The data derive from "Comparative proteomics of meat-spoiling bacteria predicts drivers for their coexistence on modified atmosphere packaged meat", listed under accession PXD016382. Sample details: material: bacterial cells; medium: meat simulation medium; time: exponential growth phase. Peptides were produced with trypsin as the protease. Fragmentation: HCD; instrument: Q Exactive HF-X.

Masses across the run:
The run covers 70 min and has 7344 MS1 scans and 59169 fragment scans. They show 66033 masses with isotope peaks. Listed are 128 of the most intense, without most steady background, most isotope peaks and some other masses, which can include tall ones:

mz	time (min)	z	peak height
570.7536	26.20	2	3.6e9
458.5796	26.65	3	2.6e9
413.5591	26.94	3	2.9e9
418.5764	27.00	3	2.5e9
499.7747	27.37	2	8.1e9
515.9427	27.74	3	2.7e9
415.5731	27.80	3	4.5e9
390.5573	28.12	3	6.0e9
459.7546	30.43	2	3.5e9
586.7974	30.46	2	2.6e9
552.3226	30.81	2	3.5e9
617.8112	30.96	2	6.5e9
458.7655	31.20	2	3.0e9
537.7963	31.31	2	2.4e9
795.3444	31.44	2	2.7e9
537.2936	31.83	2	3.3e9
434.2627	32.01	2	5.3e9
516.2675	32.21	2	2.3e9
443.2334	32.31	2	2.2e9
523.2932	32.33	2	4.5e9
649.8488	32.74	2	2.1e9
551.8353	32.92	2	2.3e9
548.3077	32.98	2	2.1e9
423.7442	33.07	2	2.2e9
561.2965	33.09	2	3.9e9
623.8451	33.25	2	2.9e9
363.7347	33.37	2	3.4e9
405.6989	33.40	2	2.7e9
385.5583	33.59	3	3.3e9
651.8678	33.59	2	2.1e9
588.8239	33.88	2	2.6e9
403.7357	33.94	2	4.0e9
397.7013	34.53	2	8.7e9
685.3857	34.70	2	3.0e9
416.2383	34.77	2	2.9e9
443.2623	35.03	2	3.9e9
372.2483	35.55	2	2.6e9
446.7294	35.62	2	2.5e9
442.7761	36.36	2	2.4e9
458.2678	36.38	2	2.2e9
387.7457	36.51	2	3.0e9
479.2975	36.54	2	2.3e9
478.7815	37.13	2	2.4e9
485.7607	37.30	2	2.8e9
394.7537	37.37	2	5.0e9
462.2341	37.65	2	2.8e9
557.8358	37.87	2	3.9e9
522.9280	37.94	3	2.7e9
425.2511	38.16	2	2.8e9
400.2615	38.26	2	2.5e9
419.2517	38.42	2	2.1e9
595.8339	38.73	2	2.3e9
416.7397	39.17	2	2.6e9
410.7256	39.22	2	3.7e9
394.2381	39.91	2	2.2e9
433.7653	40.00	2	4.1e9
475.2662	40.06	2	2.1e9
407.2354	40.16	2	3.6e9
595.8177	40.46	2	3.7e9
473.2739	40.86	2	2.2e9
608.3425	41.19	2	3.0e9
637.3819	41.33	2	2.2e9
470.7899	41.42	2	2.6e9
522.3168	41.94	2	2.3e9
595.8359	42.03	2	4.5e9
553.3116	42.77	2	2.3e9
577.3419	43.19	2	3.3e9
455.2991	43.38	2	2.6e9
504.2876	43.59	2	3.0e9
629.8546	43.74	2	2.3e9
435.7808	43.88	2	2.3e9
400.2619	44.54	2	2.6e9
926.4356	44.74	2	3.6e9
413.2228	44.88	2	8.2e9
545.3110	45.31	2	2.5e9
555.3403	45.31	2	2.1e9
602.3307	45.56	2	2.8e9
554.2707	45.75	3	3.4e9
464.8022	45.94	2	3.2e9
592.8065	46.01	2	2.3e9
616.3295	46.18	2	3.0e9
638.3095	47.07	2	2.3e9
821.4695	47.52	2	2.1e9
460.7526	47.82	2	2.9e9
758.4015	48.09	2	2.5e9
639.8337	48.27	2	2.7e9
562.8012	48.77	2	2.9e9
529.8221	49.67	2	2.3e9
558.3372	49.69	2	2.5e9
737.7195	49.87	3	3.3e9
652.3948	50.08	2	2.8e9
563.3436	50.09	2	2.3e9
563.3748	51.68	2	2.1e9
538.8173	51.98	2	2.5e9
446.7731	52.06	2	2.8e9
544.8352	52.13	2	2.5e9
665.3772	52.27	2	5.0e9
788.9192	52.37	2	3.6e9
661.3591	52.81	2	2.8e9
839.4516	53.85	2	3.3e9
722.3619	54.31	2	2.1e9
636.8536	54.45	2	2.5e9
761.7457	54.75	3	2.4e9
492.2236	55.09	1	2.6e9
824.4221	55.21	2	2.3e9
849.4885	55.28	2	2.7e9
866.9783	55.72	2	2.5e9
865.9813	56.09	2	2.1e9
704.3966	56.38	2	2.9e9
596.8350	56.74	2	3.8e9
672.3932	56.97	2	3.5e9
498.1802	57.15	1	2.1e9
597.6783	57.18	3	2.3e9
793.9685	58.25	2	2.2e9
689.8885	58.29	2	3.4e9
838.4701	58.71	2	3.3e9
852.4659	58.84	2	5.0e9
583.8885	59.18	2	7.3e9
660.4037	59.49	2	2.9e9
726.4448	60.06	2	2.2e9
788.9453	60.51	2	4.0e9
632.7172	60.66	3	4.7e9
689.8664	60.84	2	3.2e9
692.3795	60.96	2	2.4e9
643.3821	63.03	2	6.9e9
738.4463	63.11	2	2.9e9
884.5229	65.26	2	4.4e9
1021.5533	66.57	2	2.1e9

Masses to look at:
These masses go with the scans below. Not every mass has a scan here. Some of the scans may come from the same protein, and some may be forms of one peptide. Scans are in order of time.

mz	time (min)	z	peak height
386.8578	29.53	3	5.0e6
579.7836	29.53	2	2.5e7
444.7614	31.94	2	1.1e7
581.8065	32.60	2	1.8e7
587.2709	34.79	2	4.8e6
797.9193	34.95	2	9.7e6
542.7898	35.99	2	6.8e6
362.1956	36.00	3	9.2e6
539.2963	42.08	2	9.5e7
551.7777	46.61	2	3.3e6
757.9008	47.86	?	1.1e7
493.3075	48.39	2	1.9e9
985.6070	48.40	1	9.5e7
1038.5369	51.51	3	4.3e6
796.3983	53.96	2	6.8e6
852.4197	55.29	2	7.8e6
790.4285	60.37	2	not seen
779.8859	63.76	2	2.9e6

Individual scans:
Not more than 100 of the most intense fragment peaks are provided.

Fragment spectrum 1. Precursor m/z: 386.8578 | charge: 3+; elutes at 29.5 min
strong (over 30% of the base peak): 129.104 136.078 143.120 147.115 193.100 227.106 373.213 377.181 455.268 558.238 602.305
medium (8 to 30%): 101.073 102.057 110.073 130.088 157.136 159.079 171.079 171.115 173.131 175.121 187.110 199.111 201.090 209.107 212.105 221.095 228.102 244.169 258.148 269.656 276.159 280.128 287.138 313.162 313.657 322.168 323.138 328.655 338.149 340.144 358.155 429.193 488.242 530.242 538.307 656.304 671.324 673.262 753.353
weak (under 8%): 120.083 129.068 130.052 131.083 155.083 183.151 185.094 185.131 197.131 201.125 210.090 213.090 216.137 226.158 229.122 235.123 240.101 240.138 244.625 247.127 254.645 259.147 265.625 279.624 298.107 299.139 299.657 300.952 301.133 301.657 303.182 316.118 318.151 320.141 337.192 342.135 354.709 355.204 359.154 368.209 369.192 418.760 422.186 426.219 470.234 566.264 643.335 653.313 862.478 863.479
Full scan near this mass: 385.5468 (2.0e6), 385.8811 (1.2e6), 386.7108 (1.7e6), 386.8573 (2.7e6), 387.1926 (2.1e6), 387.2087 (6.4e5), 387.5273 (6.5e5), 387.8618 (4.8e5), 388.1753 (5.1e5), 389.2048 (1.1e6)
Shortlist:
#1 GYHAEIDPEK (confidence 99%)
Fragment assignments: [(373.213, "y3"), (558.238, "b5"), (136.078, "Y immonium"), (129.104, "y1-H2O"), (193.100, "a2"), (147.115, "y1"), (187.110, "y3^2"), (110.073, "H immonium"), (429.193, "b4"), (488.242, "y4"), (358.155, "b3"), (258.148, "y2-H2O"), (276.159, "y2"), (130.088, "y1-NH3"), (102.057, "E immonium"), (340.144, "b3-H2O"), (530.242, "a5"), (221.095, "b2"), (671.324, "b6"), (338.149, "int. HAE"), (355.204, "y3-H2O"), (279.624, "b5^2"), (470.234, "y4-H2O"), (320.141, "int. HAE-H2O"), (342.135, "int. DPE"), (244.625, "y4^2"), (653.313, "b6-H2O")]

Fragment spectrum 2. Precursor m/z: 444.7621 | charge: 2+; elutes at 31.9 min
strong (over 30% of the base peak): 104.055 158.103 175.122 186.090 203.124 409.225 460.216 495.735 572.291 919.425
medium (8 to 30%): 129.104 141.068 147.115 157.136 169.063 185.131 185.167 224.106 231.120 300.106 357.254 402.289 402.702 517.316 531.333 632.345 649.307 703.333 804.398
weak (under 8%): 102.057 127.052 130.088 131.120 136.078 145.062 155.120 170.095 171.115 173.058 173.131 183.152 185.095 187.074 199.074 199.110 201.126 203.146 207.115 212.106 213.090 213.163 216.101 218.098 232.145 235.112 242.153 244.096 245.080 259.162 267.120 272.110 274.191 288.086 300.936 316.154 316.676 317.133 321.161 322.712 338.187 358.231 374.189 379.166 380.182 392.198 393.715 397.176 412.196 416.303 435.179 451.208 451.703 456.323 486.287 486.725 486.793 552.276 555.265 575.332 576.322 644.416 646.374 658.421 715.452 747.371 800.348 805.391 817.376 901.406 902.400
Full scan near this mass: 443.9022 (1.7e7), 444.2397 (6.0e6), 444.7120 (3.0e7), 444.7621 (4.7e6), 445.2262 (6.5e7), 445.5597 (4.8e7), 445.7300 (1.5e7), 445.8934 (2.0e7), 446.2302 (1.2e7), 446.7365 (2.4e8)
Shortlist:
#1 ETTTVPLK (confidence 40%)
Fragment assignments: [(357.254, "y3"), (147.115, "y1"), (102.057, "a1"), (130.088, "y1-NH3"), (456.323, "y4"), (658.421, "y6"), (213.090, "b2-H2O")]

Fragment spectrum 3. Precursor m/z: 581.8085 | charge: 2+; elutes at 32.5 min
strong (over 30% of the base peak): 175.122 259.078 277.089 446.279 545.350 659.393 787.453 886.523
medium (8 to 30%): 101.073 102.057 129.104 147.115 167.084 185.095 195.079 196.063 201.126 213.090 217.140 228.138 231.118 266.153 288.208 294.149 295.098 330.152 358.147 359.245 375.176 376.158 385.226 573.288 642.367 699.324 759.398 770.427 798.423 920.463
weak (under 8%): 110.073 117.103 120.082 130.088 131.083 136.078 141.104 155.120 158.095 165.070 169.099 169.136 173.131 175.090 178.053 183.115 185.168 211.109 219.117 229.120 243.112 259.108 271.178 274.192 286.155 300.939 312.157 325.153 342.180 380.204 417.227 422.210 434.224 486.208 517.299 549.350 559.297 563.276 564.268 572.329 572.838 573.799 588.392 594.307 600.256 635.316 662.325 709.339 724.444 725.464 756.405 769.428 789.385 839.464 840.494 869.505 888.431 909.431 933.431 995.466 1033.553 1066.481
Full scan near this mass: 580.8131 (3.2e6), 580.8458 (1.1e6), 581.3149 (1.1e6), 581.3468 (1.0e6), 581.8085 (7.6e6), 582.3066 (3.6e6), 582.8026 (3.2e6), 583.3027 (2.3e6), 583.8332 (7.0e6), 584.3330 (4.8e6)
Shortlist:
#1 EM[+15.9949]VQNVSAIR (confidence 99%)
Fragment assignments: [(259.078, "b2-H2O"), (659.393, "y6"), (787.453, "y7"), (446.279, "y4"), (886.523, "y8"), (277.089, "b2"), (175.122, "y1"), (545.350, "y5"), (358.147, "b3-H2O"), (770.427, "y7-NH3"), (213.090, "b2-CH4SO"), (228.138, "int. VQ"), (359.245, "y3"), (573.288, "precursor-NH3^2"), (375.176, "int. M[+15.9949]VQ"), (288.208, "y2"), (101.073, "Q immonium"), (642.367, "y6-NH3"), (102.057, "a1"), (699.324, "b6-H2O"), (385.226, "y7-H2O^2"), (376.158, "b3"), (342.180, "int. VQN"), (243.112, "int. QN"), (600.256, "b5-H2O"), (486.208, "b4-H2O"), (158.095, "y1-NH3"), (869.505, "y8-NH3"), (1033.553, "y9"), (312.157, "b3-CH4SO"), (271.178, "y2-NH3")]

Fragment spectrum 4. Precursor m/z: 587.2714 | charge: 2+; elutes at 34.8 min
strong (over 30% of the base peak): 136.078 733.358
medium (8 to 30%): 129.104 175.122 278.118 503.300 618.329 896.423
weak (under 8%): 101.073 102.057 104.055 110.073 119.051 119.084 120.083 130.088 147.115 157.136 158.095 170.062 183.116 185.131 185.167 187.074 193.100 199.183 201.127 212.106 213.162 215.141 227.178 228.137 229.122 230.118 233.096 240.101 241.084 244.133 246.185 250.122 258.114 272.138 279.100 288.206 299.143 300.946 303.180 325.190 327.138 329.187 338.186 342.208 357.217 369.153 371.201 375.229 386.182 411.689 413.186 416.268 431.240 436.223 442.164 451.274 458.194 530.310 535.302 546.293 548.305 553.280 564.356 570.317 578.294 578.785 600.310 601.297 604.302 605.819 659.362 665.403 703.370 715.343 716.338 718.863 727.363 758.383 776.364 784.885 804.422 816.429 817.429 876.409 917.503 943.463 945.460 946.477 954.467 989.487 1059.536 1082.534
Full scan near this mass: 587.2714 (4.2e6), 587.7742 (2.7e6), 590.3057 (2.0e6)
Shortlist:
#1 GGYYDN[+0.9840]SGALR (confidence 99%)
Fragment assignments: [(136.078, "Y immonium"), (733.358, "y7"), (618.329, "y6"), (896.423, "y8"), (503.300, "y5"), (278.118, "b3"), (175.122, "y1"), (416.268, "y4"), (299.143, "int. YY-CO"), (157.136, "int. AL-CO"), (716.338, "y7-NH3"), (601.297, "y6-NH3"), (327.138, "int. YY"), (279.100, "int. YD"), (185.131, "int. AL"), (288.206, "y2"), (715.343, "y7-H2O"), (158.095, "y1-NH3"), (442.164, "int. YYD"), (329.187, "int. SGAL"), (250.122, "a3")]

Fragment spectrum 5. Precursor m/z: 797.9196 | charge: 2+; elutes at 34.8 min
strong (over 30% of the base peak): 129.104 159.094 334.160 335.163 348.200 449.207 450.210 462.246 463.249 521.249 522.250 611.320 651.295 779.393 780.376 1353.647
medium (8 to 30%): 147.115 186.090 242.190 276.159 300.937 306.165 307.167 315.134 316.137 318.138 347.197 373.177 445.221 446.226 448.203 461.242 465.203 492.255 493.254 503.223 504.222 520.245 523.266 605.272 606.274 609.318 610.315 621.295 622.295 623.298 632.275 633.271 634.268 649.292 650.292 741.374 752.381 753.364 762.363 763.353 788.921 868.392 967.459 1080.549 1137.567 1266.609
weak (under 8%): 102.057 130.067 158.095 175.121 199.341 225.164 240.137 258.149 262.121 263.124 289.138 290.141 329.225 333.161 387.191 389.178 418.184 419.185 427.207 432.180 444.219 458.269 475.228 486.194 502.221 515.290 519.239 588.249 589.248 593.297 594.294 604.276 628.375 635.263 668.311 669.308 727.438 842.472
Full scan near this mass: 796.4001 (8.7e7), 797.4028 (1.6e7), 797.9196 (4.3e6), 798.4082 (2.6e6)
Shortlist:
#1 LKSEGLVDTEGYQR (confidence 99%)
Fragment assignments: [(1353.647, "y12"), (242.190, "b2"), (868.392, "y7"), (967.459, "y8"), (1137.567, "y10"), (753.364, "y6"), (741.374, "y13^2"), (523.266, "y4"), (1266.609, "y11"), (1080.549, "y9"), (175.121, "y1"), (628.375, "b6"), (727.438, "b7"), (329.225, "b3"), (458.269, "b4"), (387.191, "int. SEGL"), (842.472, "b8"), (475.228, "y8-H2O^2"), (225.164, "b2-NH3"), (515.290, "b5"), (102.057, "E immonium"), (158.095, "y1-NH3")]

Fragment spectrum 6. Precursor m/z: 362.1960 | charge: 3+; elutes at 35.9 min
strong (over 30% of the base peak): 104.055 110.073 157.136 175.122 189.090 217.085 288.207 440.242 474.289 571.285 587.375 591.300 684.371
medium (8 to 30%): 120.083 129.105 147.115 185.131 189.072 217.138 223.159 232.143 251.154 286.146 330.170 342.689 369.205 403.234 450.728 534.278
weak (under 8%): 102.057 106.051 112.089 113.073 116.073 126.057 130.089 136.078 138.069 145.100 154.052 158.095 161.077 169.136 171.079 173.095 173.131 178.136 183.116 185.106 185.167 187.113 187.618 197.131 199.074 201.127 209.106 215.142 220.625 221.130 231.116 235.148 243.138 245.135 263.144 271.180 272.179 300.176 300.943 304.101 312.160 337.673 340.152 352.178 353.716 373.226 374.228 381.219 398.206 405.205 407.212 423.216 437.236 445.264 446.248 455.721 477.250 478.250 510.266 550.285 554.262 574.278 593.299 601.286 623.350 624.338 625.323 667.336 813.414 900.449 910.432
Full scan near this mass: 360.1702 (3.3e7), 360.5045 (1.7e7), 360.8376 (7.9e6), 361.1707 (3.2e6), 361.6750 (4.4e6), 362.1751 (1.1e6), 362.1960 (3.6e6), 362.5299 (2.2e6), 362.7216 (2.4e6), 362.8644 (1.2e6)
Shortlist:
#1 ALSELMAHGR (confidence 99%)
Fragment assignments: [(157.136, "a2"), (104.055, "M immonium"), (110.073, "H immonium"), (217.085, "int. SE"), (571.285, "y5"), (440.242, "y4"), (684.371, "y6"), (189.090, "int. SE-CO"), (175.122, "y1"), (369.205, "y3"), (342.689, "y6^2"), (330.170, "int. LSE"), (185.131, "b2"), (232.143, "y2"), (450.728, "y8^2"), (286.146, "y5^2"), (217.138, "int. LM-CO"), (398.206, "y7-H2O^2"), (185.106, "y3^2"), (215.142, "int. EL-CO"), (201.127, "int. LS"), (158.095, "y1-NH3"), (220.625, "y4^2"), (813.414, "y7"), (312.160, "int. LSE-H2O"), (209.106, "int. AH"), (102.057, "E immonium"), (245.135, "int. LM"), (173.131, "int. LS-CO"), (352.178, "y3-NH3"), (407.212, "y7^2"), (243.138, "int. EL"), (423.216, "y4-NH3"), (554.262, "y5-NH3"), (112.089, "R-NH3 immonium"), (199.074, "int. SE-H2O"), (183.116, "int. LS-H2O"), (900.449, "y8")]

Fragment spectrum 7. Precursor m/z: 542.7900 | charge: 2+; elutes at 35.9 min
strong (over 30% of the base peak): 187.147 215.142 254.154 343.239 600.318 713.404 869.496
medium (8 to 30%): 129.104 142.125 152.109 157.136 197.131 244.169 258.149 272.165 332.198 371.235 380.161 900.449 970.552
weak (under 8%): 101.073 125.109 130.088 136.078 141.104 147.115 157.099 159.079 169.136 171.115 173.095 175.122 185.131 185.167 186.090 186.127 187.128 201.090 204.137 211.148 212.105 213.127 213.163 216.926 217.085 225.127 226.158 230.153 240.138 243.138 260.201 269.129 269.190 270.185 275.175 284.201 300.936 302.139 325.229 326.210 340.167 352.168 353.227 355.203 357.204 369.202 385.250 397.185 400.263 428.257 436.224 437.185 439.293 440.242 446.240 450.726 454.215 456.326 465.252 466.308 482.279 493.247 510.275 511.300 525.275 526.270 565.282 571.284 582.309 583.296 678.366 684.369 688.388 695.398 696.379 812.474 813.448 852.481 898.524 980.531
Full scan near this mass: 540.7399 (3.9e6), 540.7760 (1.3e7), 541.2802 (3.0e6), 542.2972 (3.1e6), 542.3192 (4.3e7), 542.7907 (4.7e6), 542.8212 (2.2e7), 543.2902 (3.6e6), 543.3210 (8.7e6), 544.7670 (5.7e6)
The same neutral mass as scan 6, in a different charge state and at about the same time. The peaks in common include scan 6's b2, y1, y3, y4, y5, y6, y8 and y8^2.
Shortlist:
#1 ALSELMAHGR (confidence 90%)
Fragment assignments: [(254.154, "b3-H2O"), (272.165, "b3"), (244.169, "a3"), (900.449, "y8"), (157.136, "a2"), (185.131, "b2"), (571.284, "y5"), (684.369, "y6"), (175.122, "y1"), (440.242, "y4"), (369.202, "y3"), (450.726, "y8^2")]

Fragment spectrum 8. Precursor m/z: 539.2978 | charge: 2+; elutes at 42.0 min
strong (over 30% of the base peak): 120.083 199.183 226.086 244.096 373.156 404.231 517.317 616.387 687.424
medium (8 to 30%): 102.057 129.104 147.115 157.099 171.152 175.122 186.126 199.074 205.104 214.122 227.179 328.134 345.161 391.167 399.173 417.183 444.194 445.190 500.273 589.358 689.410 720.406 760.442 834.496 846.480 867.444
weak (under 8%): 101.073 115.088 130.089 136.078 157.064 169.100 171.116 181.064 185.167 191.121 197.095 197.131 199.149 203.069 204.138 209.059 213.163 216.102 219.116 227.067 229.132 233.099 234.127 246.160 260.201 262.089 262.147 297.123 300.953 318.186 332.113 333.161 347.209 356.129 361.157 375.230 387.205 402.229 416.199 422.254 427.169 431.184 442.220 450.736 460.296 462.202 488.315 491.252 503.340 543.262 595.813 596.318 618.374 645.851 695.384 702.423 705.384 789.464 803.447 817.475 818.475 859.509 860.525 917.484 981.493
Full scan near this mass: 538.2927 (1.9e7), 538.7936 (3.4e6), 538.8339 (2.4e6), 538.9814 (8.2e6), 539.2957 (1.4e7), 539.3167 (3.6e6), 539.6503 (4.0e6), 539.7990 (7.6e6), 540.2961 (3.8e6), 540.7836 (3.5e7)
Shortlist:
#1 ENFAVIGTAR (confidence 99%)
Fragment assignments: [(517.317, "y5"), (616.387, "y6"), (404.231, "y4"), (120.083, "F immonium"), (687.424, "y7"), (373.156, "b3-H2O"), (244.096, "b2"), (226.086, "b2-H2O"), (444.194, "b4-H2O"), (834.496, "y8"), (175.122, "y1"), (391.167, "b3"), (102.057, "a1"), (219.116, "int. FA"), (387.205, "y4-NH3"), (462.202, "b4"), (213.163, "int. VI"), (185.167, "int. VI-CO"), (216.102, "a2"), (333.161, "int. NFA"), (227.067, "b2-NH3"), (347.209, "y3"), (246.160, "y2"), (171.116, "int. AV"), (191.121, "int. FA-CO"), (543.262, "b5-H2O"), (318.186, "int. FAV"), (817.475, "y8-NH3"), (229.132, "y2-NH3")]
Probable co-eluting peptide: TMGSIETLAR, charge 2, m/z 539.79; its peaks: b2 233.099, y4 460.296, y6 702.423, y7 789.464, y8 846.480

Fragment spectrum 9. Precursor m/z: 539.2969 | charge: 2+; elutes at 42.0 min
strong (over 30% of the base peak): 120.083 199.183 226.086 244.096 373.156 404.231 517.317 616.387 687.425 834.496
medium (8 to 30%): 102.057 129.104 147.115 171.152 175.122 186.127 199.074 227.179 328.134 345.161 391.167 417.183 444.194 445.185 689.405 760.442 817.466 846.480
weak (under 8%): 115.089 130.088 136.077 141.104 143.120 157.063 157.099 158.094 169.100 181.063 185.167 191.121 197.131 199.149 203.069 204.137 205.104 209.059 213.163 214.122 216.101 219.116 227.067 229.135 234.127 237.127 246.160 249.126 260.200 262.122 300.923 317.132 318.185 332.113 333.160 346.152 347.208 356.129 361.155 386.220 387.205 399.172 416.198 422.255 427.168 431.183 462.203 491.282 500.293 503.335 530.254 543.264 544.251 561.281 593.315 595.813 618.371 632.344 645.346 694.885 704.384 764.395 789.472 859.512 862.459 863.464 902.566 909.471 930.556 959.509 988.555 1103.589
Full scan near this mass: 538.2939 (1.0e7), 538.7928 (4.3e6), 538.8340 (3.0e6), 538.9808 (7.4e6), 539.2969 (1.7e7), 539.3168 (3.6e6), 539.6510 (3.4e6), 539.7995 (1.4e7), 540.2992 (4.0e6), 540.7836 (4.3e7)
Same precursor as scan 8 and at about the same time. The peaks in common include that scan's y1, y2, y3, y4, y5, y6, y7 and y8.
Shortlist:
#1 ENFAVIGTAR (confidence 99%)
Fragment assignments: [(517.317, "y5"), (120.083, "F immonium"), (616.387, "y6"), (404.231, "y4"), (687.425, "y7"), (373.156, "b3-H2O"), (244.096, "b2"), (834.496, "y8"), (226.086, "b2-H2O"), (444.194, "b4-H2O"), (391.167, "b3"), (175.122, "y1"), (817.466, "y8-NH3"), (102.057, "a1"), (219.116, "int. FA"), (462.203, "b4"), (216.101, "a2"), (185.167, "int. VI-CO"), (387.205, "y4-NH3"), (347.208, "y3"), (500.293, "y5-NH3"), (227.067, "b2-NH3"), (213.163, "int. VI"), (246.160, "y2"), (191.121, "int. FA-CO"), (333.160, "int. NFA"), (543.264, "b5-H2O"), (262.122, "int. NF"), (234.127, "int. NF-CO"), (229.135, "y2-NH3"), (318.185, "int. FAV"), (386.220, "y4-H2O"), (561.281, "b5"), (544.251, "b5-NH3"), (158.094, "y1-NH3")]
Probable co-eluting peptide: IIVVSDEVAADTVRK, charge 3, m/z 538.98; its peaks: y1 147.115, b2 227.179, y4 503.335, y6 689.405, y7 760.442, y8 859.512, y9 988.555, y10 1103.589

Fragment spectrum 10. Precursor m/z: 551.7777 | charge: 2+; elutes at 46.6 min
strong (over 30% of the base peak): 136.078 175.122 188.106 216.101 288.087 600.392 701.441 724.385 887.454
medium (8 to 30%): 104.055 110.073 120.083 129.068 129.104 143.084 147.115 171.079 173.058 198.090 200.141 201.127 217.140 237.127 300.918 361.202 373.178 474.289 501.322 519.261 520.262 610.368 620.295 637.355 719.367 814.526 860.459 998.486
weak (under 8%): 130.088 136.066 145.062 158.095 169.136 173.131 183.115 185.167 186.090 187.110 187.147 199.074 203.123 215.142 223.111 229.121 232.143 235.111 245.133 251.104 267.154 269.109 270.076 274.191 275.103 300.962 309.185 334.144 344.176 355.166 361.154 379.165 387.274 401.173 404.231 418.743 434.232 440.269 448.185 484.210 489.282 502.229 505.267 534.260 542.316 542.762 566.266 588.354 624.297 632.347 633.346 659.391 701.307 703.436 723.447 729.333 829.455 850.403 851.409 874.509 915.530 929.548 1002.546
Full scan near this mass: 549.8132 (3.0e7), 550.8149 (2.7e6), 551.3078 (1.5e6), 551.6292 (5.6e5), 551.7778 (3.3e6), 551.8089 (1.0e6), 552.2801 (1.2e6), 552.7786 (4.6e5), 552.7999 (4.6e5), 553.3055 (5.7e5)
Shortlist:
#1 NTYSYLWR (confidence 99%)
Fragment assignments: [(887.454, "y6"), (724.385, "y5"), (136.078, "Y immonium"), (188.106, "a2"), (175.122, "y1"), (216.101, "b2"), (637.355, "y4"), (198.090, "b2-H2O"), (361.202, "y2"), (474.289, "y3"), (361.154, "b3-H2O"), (199.074, "b2-NH3"), (344.176, "y2-NH3"), (158.095, "y1-NH3"), (379.165, "b3"), (448.185, "b4-H2O")]
Probable co-eluting peptide: DGDITVNIVR, charge 2, m/z 551.31; its peaks: b2 173.058, y2 274.191, b3 288.087, y3 387.274, b4 401.173, y4 501.322, y5 600.392, y6 701.441, y7 814.526

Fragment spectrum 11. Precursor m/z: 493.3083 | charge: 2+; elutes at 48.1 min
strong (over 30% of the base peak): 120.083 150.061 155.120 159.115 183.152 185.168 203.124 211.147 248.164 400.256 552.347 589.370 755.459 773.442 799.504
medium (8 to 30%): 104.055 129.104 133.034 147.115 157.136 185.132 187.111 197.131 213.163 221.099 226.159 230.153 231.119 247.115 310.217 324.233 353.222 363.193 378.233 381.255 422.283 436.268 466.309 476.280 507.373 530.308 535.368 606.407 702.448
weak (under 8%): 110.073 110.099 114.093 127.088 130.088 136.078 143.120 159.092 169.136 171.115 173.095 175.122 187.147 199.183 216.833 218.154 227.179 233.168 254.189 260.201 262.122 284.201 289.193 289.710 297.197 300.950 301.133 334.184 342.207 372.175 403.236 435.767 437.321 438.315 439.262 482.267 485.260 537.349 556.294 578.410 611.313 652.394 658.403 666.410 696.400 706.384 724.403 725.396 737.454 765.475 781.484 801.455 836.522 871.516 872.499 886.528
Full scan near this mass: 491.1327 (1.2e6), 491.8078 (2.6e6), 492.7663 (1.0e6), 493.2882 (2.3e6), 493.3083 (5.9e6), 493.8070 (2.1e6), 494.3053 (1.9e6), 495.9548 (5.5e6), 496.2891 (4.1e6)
Shortlist:
#1 SVPILLDTK (confidence 90%)
Fragment assignments: [(159.115, "a2"), (400.256, "y7^2"), (248.164, "y2"), (799.504, "y7"), (589.370, "y5"), (552.347, "int. PILLD"), (129.104, "y1-H2O"), (187.111, "b2"), (702.448, "y6"), (324.233, "int. PIL"), (147.115, "y1"), (476.280, "y4"), (310.217, "int. VPI"), (363.193, "y3"), (230.153, "y2-H2O"), (130.088, "y1-NH3"), (342.207, "int. LLD"), (437.321, "int. PILL")]

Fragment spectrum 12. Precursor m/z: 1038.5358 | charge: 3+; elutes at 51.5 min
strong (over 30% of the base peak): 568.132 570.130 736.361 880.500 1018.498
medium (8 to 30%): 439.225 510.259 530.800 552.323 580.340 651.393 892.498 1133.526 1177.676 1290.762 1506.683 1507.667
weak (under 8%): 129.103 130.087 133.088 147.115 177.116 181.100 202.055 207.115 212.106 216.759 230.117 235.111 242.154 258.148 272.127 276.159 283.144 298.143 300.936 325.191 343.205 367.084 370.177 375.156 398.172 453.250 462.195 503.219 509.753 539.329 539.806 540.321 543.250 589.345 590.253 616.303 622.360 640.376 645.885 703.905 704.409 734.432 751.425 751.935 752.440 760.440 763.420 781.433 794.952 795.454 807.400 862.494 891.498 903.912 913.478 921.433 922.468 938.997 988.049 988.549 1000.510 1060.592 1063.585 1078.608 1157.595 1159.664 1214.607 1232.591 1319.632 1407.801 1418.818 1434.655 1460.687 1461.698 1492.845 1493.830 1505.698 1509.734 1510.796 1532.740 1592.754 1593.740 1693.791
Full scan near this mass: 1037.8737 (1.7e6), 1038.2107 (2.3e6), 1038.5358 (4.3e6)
Shortlist:
#1 VPGQGLVTQPTVLQTSADSVDPNAPEAYEK with an M+2 precursor (confidence 98%)
Fragment assignments: [(1018.498, "y9"), (736.361, "y6"), (880.500, "b9"), (1133.526, "y10"), (1177.676, "b12"), (510.259, "y4"), (651.393, "b7"), (552.323, "b6"), (439.225, "y3"), (1290.762, "b13"), (1434.655, "y13"), (283.144, "int. PGQ"), (807.400, "y7"), (276.159, "y2"), (242.154, "int. LQ"), (212.106, "int. PN"), (1505.698, "y14"), (1319.632, "y12"), (1232.591, "y11"), (1078.608, "b11"), (509.753, "y9^2"), (1060.592, "b11-H2O"), (147.115, "y1"), (752.440, "b8"), (258.148, "y2-H2O"), (539.329, "int. PTVLQ"), (298.143, "int. APE"), (398.172, "int. DPNA"), (230.117, "int. TQ"), (1418.818, "b14"), (862.494, "b9-H2O"), (343.205, "int. LQT"), (1159.664, "b12-H2O"), (235.111, "int. AY"), (375.156, "int. TSAD"), (453.250, "int. PGQGL"), (590.253, "int. PEAYE"), (130.087, "y1-NH3"), (129.103, "y1-H2O"), (325.191, "int. LQT-H2O"), (1693.791, "y16"), (734.432, "b8-H2O"), (640.376, "int. PTVLQT"), (207.115, "int. AY-CO")]

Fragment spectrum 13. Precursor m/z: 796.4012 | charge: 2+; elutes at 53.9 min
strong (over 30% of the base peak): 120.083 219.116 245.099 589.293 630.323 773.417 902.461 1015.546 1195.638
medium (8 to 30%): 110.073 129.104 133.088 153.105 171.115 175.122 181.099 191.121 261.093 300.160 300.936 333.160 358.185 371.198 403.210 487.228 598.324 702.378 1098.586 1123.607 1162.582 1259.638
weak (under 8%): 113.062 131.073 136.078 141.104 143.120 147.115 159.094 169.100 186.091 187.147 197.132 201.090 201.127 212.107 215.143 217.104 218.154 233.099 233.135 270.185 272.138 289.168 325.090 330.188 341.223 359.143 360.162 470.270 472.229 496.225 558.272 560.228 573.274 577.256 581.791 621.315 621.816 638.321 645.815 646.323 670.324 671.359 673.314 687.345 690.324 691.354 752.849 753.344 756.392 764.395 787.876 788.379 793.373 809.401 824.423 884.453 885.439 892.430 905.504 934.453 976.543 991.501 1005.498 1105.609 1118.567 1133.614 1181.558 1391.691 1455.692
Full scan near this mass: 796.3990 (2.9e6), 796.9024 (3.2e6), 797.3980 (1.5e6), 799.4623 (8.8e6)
Shortlist:
#1 FANPM[+15.9949]IEALWNNR (confidence 99%)
Fragment assignments: [(630.323, "y10^2"), (120.083, "F immonium"), (245.099, "int. PM[+15.9949]"), (902.461, "y7"), (1015.546, "y8"), (589.293, "y4"), (773.417, "y6"), (219.116, "b2"), (1195.638, "y10-CH4SO"), (1259.638, "y10"), (702.378, "y5"), (191.121, "a2"), (598.324, "y10-CH4SO^2"), (403.210, "y3"), (333.160, "b3"), (358.185, "int. PM[+15.9949]I"), (487.228, "int. PM[+15.9949]IE"), (175.122, "y1"), (1162.582, "y9"), (1098.586, "y9-CH4SO"), (289.168, "y2"), (621.816, "y10-H2O^2 13C"), (687.345, "y11^2"), (359.143, "int. NPM[+15.9949]"), (212.107, "int. NP"), (621.315, "y10-H2O^2"), (577.256, "b5"), (885.439, "y7-NH3"), (581.791, "y9^2"), (201.090, "int. EA"), (764.395, "precursor-CH4SO^2"), (217.104, "int. PM[+15.9949]-CO"), (186.091, "int. AN"), (756.392, "y6-NH3"), (884.453, "y7-H2O"), (560.228, "b5-NH3"), (472.229, "int. NPM[+15.9949]I"), (159.094, "W immonium"), (673.314, "b6-NH3"), (272.138, "y2-NH3")]

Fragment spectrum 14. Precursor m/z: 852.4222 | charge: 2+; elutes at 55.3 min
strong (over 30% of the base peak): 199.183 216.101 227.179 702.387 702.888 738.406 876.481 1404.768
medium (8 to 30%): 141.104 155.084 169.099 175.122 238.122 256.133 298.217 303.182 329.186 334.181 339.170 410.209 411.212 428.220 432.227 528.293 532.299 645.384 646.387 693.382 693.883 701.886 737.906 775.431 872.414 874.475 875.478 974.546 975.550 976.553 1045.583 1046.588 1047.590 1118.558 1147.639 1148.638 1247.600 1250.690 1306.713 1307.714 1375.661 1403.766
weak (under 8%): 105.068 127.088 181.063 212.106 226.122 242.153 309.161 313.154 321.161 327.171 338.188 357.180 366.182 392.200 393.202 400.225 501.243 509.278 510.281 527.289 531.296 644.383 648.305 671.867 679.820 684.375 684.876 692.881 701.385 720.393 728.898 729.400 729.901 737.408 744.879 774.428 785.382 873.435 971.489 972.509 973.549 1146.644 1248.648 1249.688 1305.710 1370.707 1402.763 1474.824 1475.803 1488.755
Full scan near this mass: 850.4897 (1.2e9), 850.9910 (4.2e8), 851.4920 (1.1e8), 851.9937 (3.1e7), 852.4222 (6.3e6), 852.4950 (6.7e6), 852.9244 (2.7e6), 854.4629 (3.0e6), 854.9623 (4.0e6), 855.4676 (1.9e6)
Shortlist:
#1 SQIQEFVSHFYYR (confidence 90%)
Fragment assignments: [(216.101, "b2"), (175.122, "y1"), (872.414, "y6"), (1118.558, "y8"), (1247.600, "y9"), (1375.661, "y10"), (329.186, "b3"), (971.489, "y7"), (785.382, "y5"), (744.879, "y11^2"), (321.161, "y2-NH3"), (679.820, "y10-NH3^2"), (1488.755, "y11"), (338.188, "y2")]

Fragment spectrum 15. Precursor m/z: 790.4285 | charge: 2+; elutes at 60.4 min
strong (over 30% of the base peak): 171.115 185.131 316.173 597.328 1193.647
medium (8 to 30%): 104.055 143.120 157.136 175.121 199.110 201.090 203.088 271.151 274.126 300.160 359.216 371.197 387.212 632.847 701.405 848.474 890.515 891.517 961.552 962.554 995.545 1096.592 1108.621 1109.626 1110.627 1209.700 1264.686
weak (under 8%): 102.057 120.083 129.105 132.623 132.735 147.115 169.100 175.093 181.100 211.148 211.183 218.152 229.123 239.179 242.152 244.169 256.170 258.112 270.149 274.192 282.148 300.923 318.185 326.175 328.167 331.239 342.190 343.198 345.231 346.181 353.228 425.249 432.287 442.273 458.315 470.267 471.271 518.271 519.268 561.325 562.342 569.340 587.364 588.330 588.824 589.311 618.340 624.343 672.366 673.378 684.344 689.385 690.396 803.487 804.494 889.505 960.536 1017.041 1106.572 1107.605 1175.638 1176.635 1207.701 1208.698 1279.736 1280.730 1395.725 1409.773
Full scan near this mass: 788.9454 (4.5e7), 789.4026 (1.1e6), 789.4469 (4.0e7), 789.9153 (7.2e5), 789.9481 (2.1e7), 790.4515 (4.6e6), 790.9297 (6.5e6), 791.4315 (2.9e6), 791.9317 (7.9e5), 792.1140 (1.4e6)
Shortlist:
#1 LAMAPTFFNEIAVR (confidence 99%)
Fragment assignments: [(1193.647, "y10"), (316.173, "b3"), (185.131, "b2"), (597.328, "y10^2"), (171.115, "int. AV"), (104.055, "M immonium"), (143.120, "int. AV-CO"), (848.474, "y7"), (995.545, "y8"), (1096.592, "y9"), (1264.686, "y11"), (157.136, "a2"), (387.212, "b4"), (203.088, "int. AM"), (701.405, "y6"), (359.216, "a4"), (175.121, "y1"), (199.110, "int. PT"), (274.126, "int. AMA"), (632.847, "y11^2"), (345.231, "y3"), (458.315, "y4"), (120.083, "F immonium"), (175.093, "int. AM-CO"), (1395.725, "y12"), (328.167, "int. PTF-H2O"), (1176.635, "y10-H2O 13C"), (181.100, "int. PT-H2O"), (346.181, "int. PTF"), (587.364, "y5"), (1175.638, "y10-H2O"), (274.192, "y2"), (169.100, "int. AP"), (270.149, "int. APT"), (102.057, "E immonium")]

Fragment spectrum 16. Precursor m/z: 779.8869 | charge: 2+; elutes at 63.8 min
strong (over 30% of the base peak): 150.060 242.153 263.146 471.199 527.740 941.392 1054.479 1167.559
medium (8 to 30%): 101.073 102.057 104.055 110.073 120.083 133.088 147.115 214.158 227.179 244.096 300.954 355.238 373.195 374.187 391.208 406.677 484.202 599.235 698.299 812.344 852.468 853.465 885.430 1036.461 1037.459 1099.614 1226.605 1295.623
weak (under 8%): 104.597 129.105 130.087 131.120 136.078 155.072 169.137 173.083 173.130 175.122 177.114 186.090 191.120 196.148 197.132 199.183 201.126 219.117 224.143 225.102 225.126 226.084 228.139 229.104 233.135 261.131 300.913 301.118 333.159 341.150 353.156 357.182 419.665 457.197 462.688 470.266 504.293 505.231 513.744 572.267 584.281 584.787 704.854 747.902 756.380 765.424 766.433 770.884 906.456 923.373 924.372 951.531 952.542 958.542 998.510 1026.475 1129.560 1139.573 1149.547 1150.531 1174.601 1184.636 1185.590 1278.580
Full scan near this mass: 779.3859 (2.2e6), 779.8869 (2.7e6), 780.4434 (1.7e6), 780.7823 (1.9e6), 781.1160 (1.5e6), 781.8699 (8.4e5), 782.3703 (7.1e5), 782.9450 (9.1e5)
Shortlist:
#1 FANPMIEALWN[-17.0265]NR (confidence 20%)
#2 FANPMIEALWNN[-17.0265]R (confidence 20%)
Fragment assignments for the first candidate: [(120.083, "F immonium"), (102.057, "E immonium"), (1226.605, "y10"), (104.055, "M immonium"), (885.430, "y7"), (756.380, "y6"), (572.267, "y4"), (175.122, "y1"), (998.510, "y8"), (219.117, "b2"), (333.159, "b3"), (1129.560, "y9"), (770.884, "precursor-H2O^2"), (191.120, "a2")]

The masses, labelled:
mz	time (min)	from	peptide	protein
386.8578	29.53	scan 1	GYHAEIDPEK	Putative transcriptional regulator, AsnC/Lrp family (A0A2X0PY00)
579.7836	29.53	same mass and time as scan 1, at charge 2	GYHAEIDPEK	Putative transcriptional regulator, AsnC/Lrp family (A0A2X0PY00)
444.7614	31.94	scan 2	ETTTVPLK (only a guess)	Putative transcriptional regulator, AsnC/Lrp family (A0A2X0PY00), if the peptide is right
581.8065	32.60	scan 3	EM[+15.9949]VQNVSAIR	zwf
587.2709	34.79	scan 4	GGYYDN[+0.9840]SGALR	zwf
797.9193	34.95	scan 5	LKSEGLVDTEGYQR	zwf
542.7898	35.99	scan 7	ALSELMAHGR	Putative transcriptional regulator, AsnC/Lrp family (A0A2X0PY00)
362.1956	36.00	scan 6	ALSELMAHGR	Putative transcriptional regulator, AsnC/Lrp family (A0A2X0PY00)
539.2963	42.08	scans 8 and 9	ENFAVIGTAR	zwf
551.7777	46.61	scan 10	NTYSYLWR	ABC transporter (A0A1D2JTI7)
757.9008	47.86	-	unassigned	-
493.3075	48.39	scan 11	SVPILLDTK	pyk
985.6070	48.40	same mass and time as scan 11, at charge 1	SVPILLDTK	pyk
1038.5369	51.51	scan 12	VPGQGLVTQPTVLQTSADSVDPNAPEAYEK with an M+2 precursor	zwf
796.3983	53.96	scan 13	FANPM[+15.9949]IEALWNNR	zwf
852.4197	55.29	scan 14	SQIQEFVSHFYYR	zwf
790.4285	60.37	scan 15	LAMAPTFFNEIAVR	zwf
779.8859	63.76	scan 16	FANPMIEALWN[-17.0265]NR (only a guess)	zwf, if the peptide is right

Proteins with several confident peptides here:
- Scans 1, 6 and 7: 2 peptides of Putative transcriptional regulator, AsnC/Lrp family (BTBSAS_80006, A0A2X0PY00). These scans cover residues 10-19 and 51-60 of its 155 residues. Scan 2 may belong here too.
- Scans 3, 4, 5, 8, 9, 12, 13, 14 and 15: 8 peptides of Glucose-6-phosphate 1-dehydrogenase (zwf, A0A1D2LZM3). These scans cover residues 40-49, 72-84, 118-145, 185-207, 226-236 and 392-421 of its 489 residues. Scan 16 may belong here too.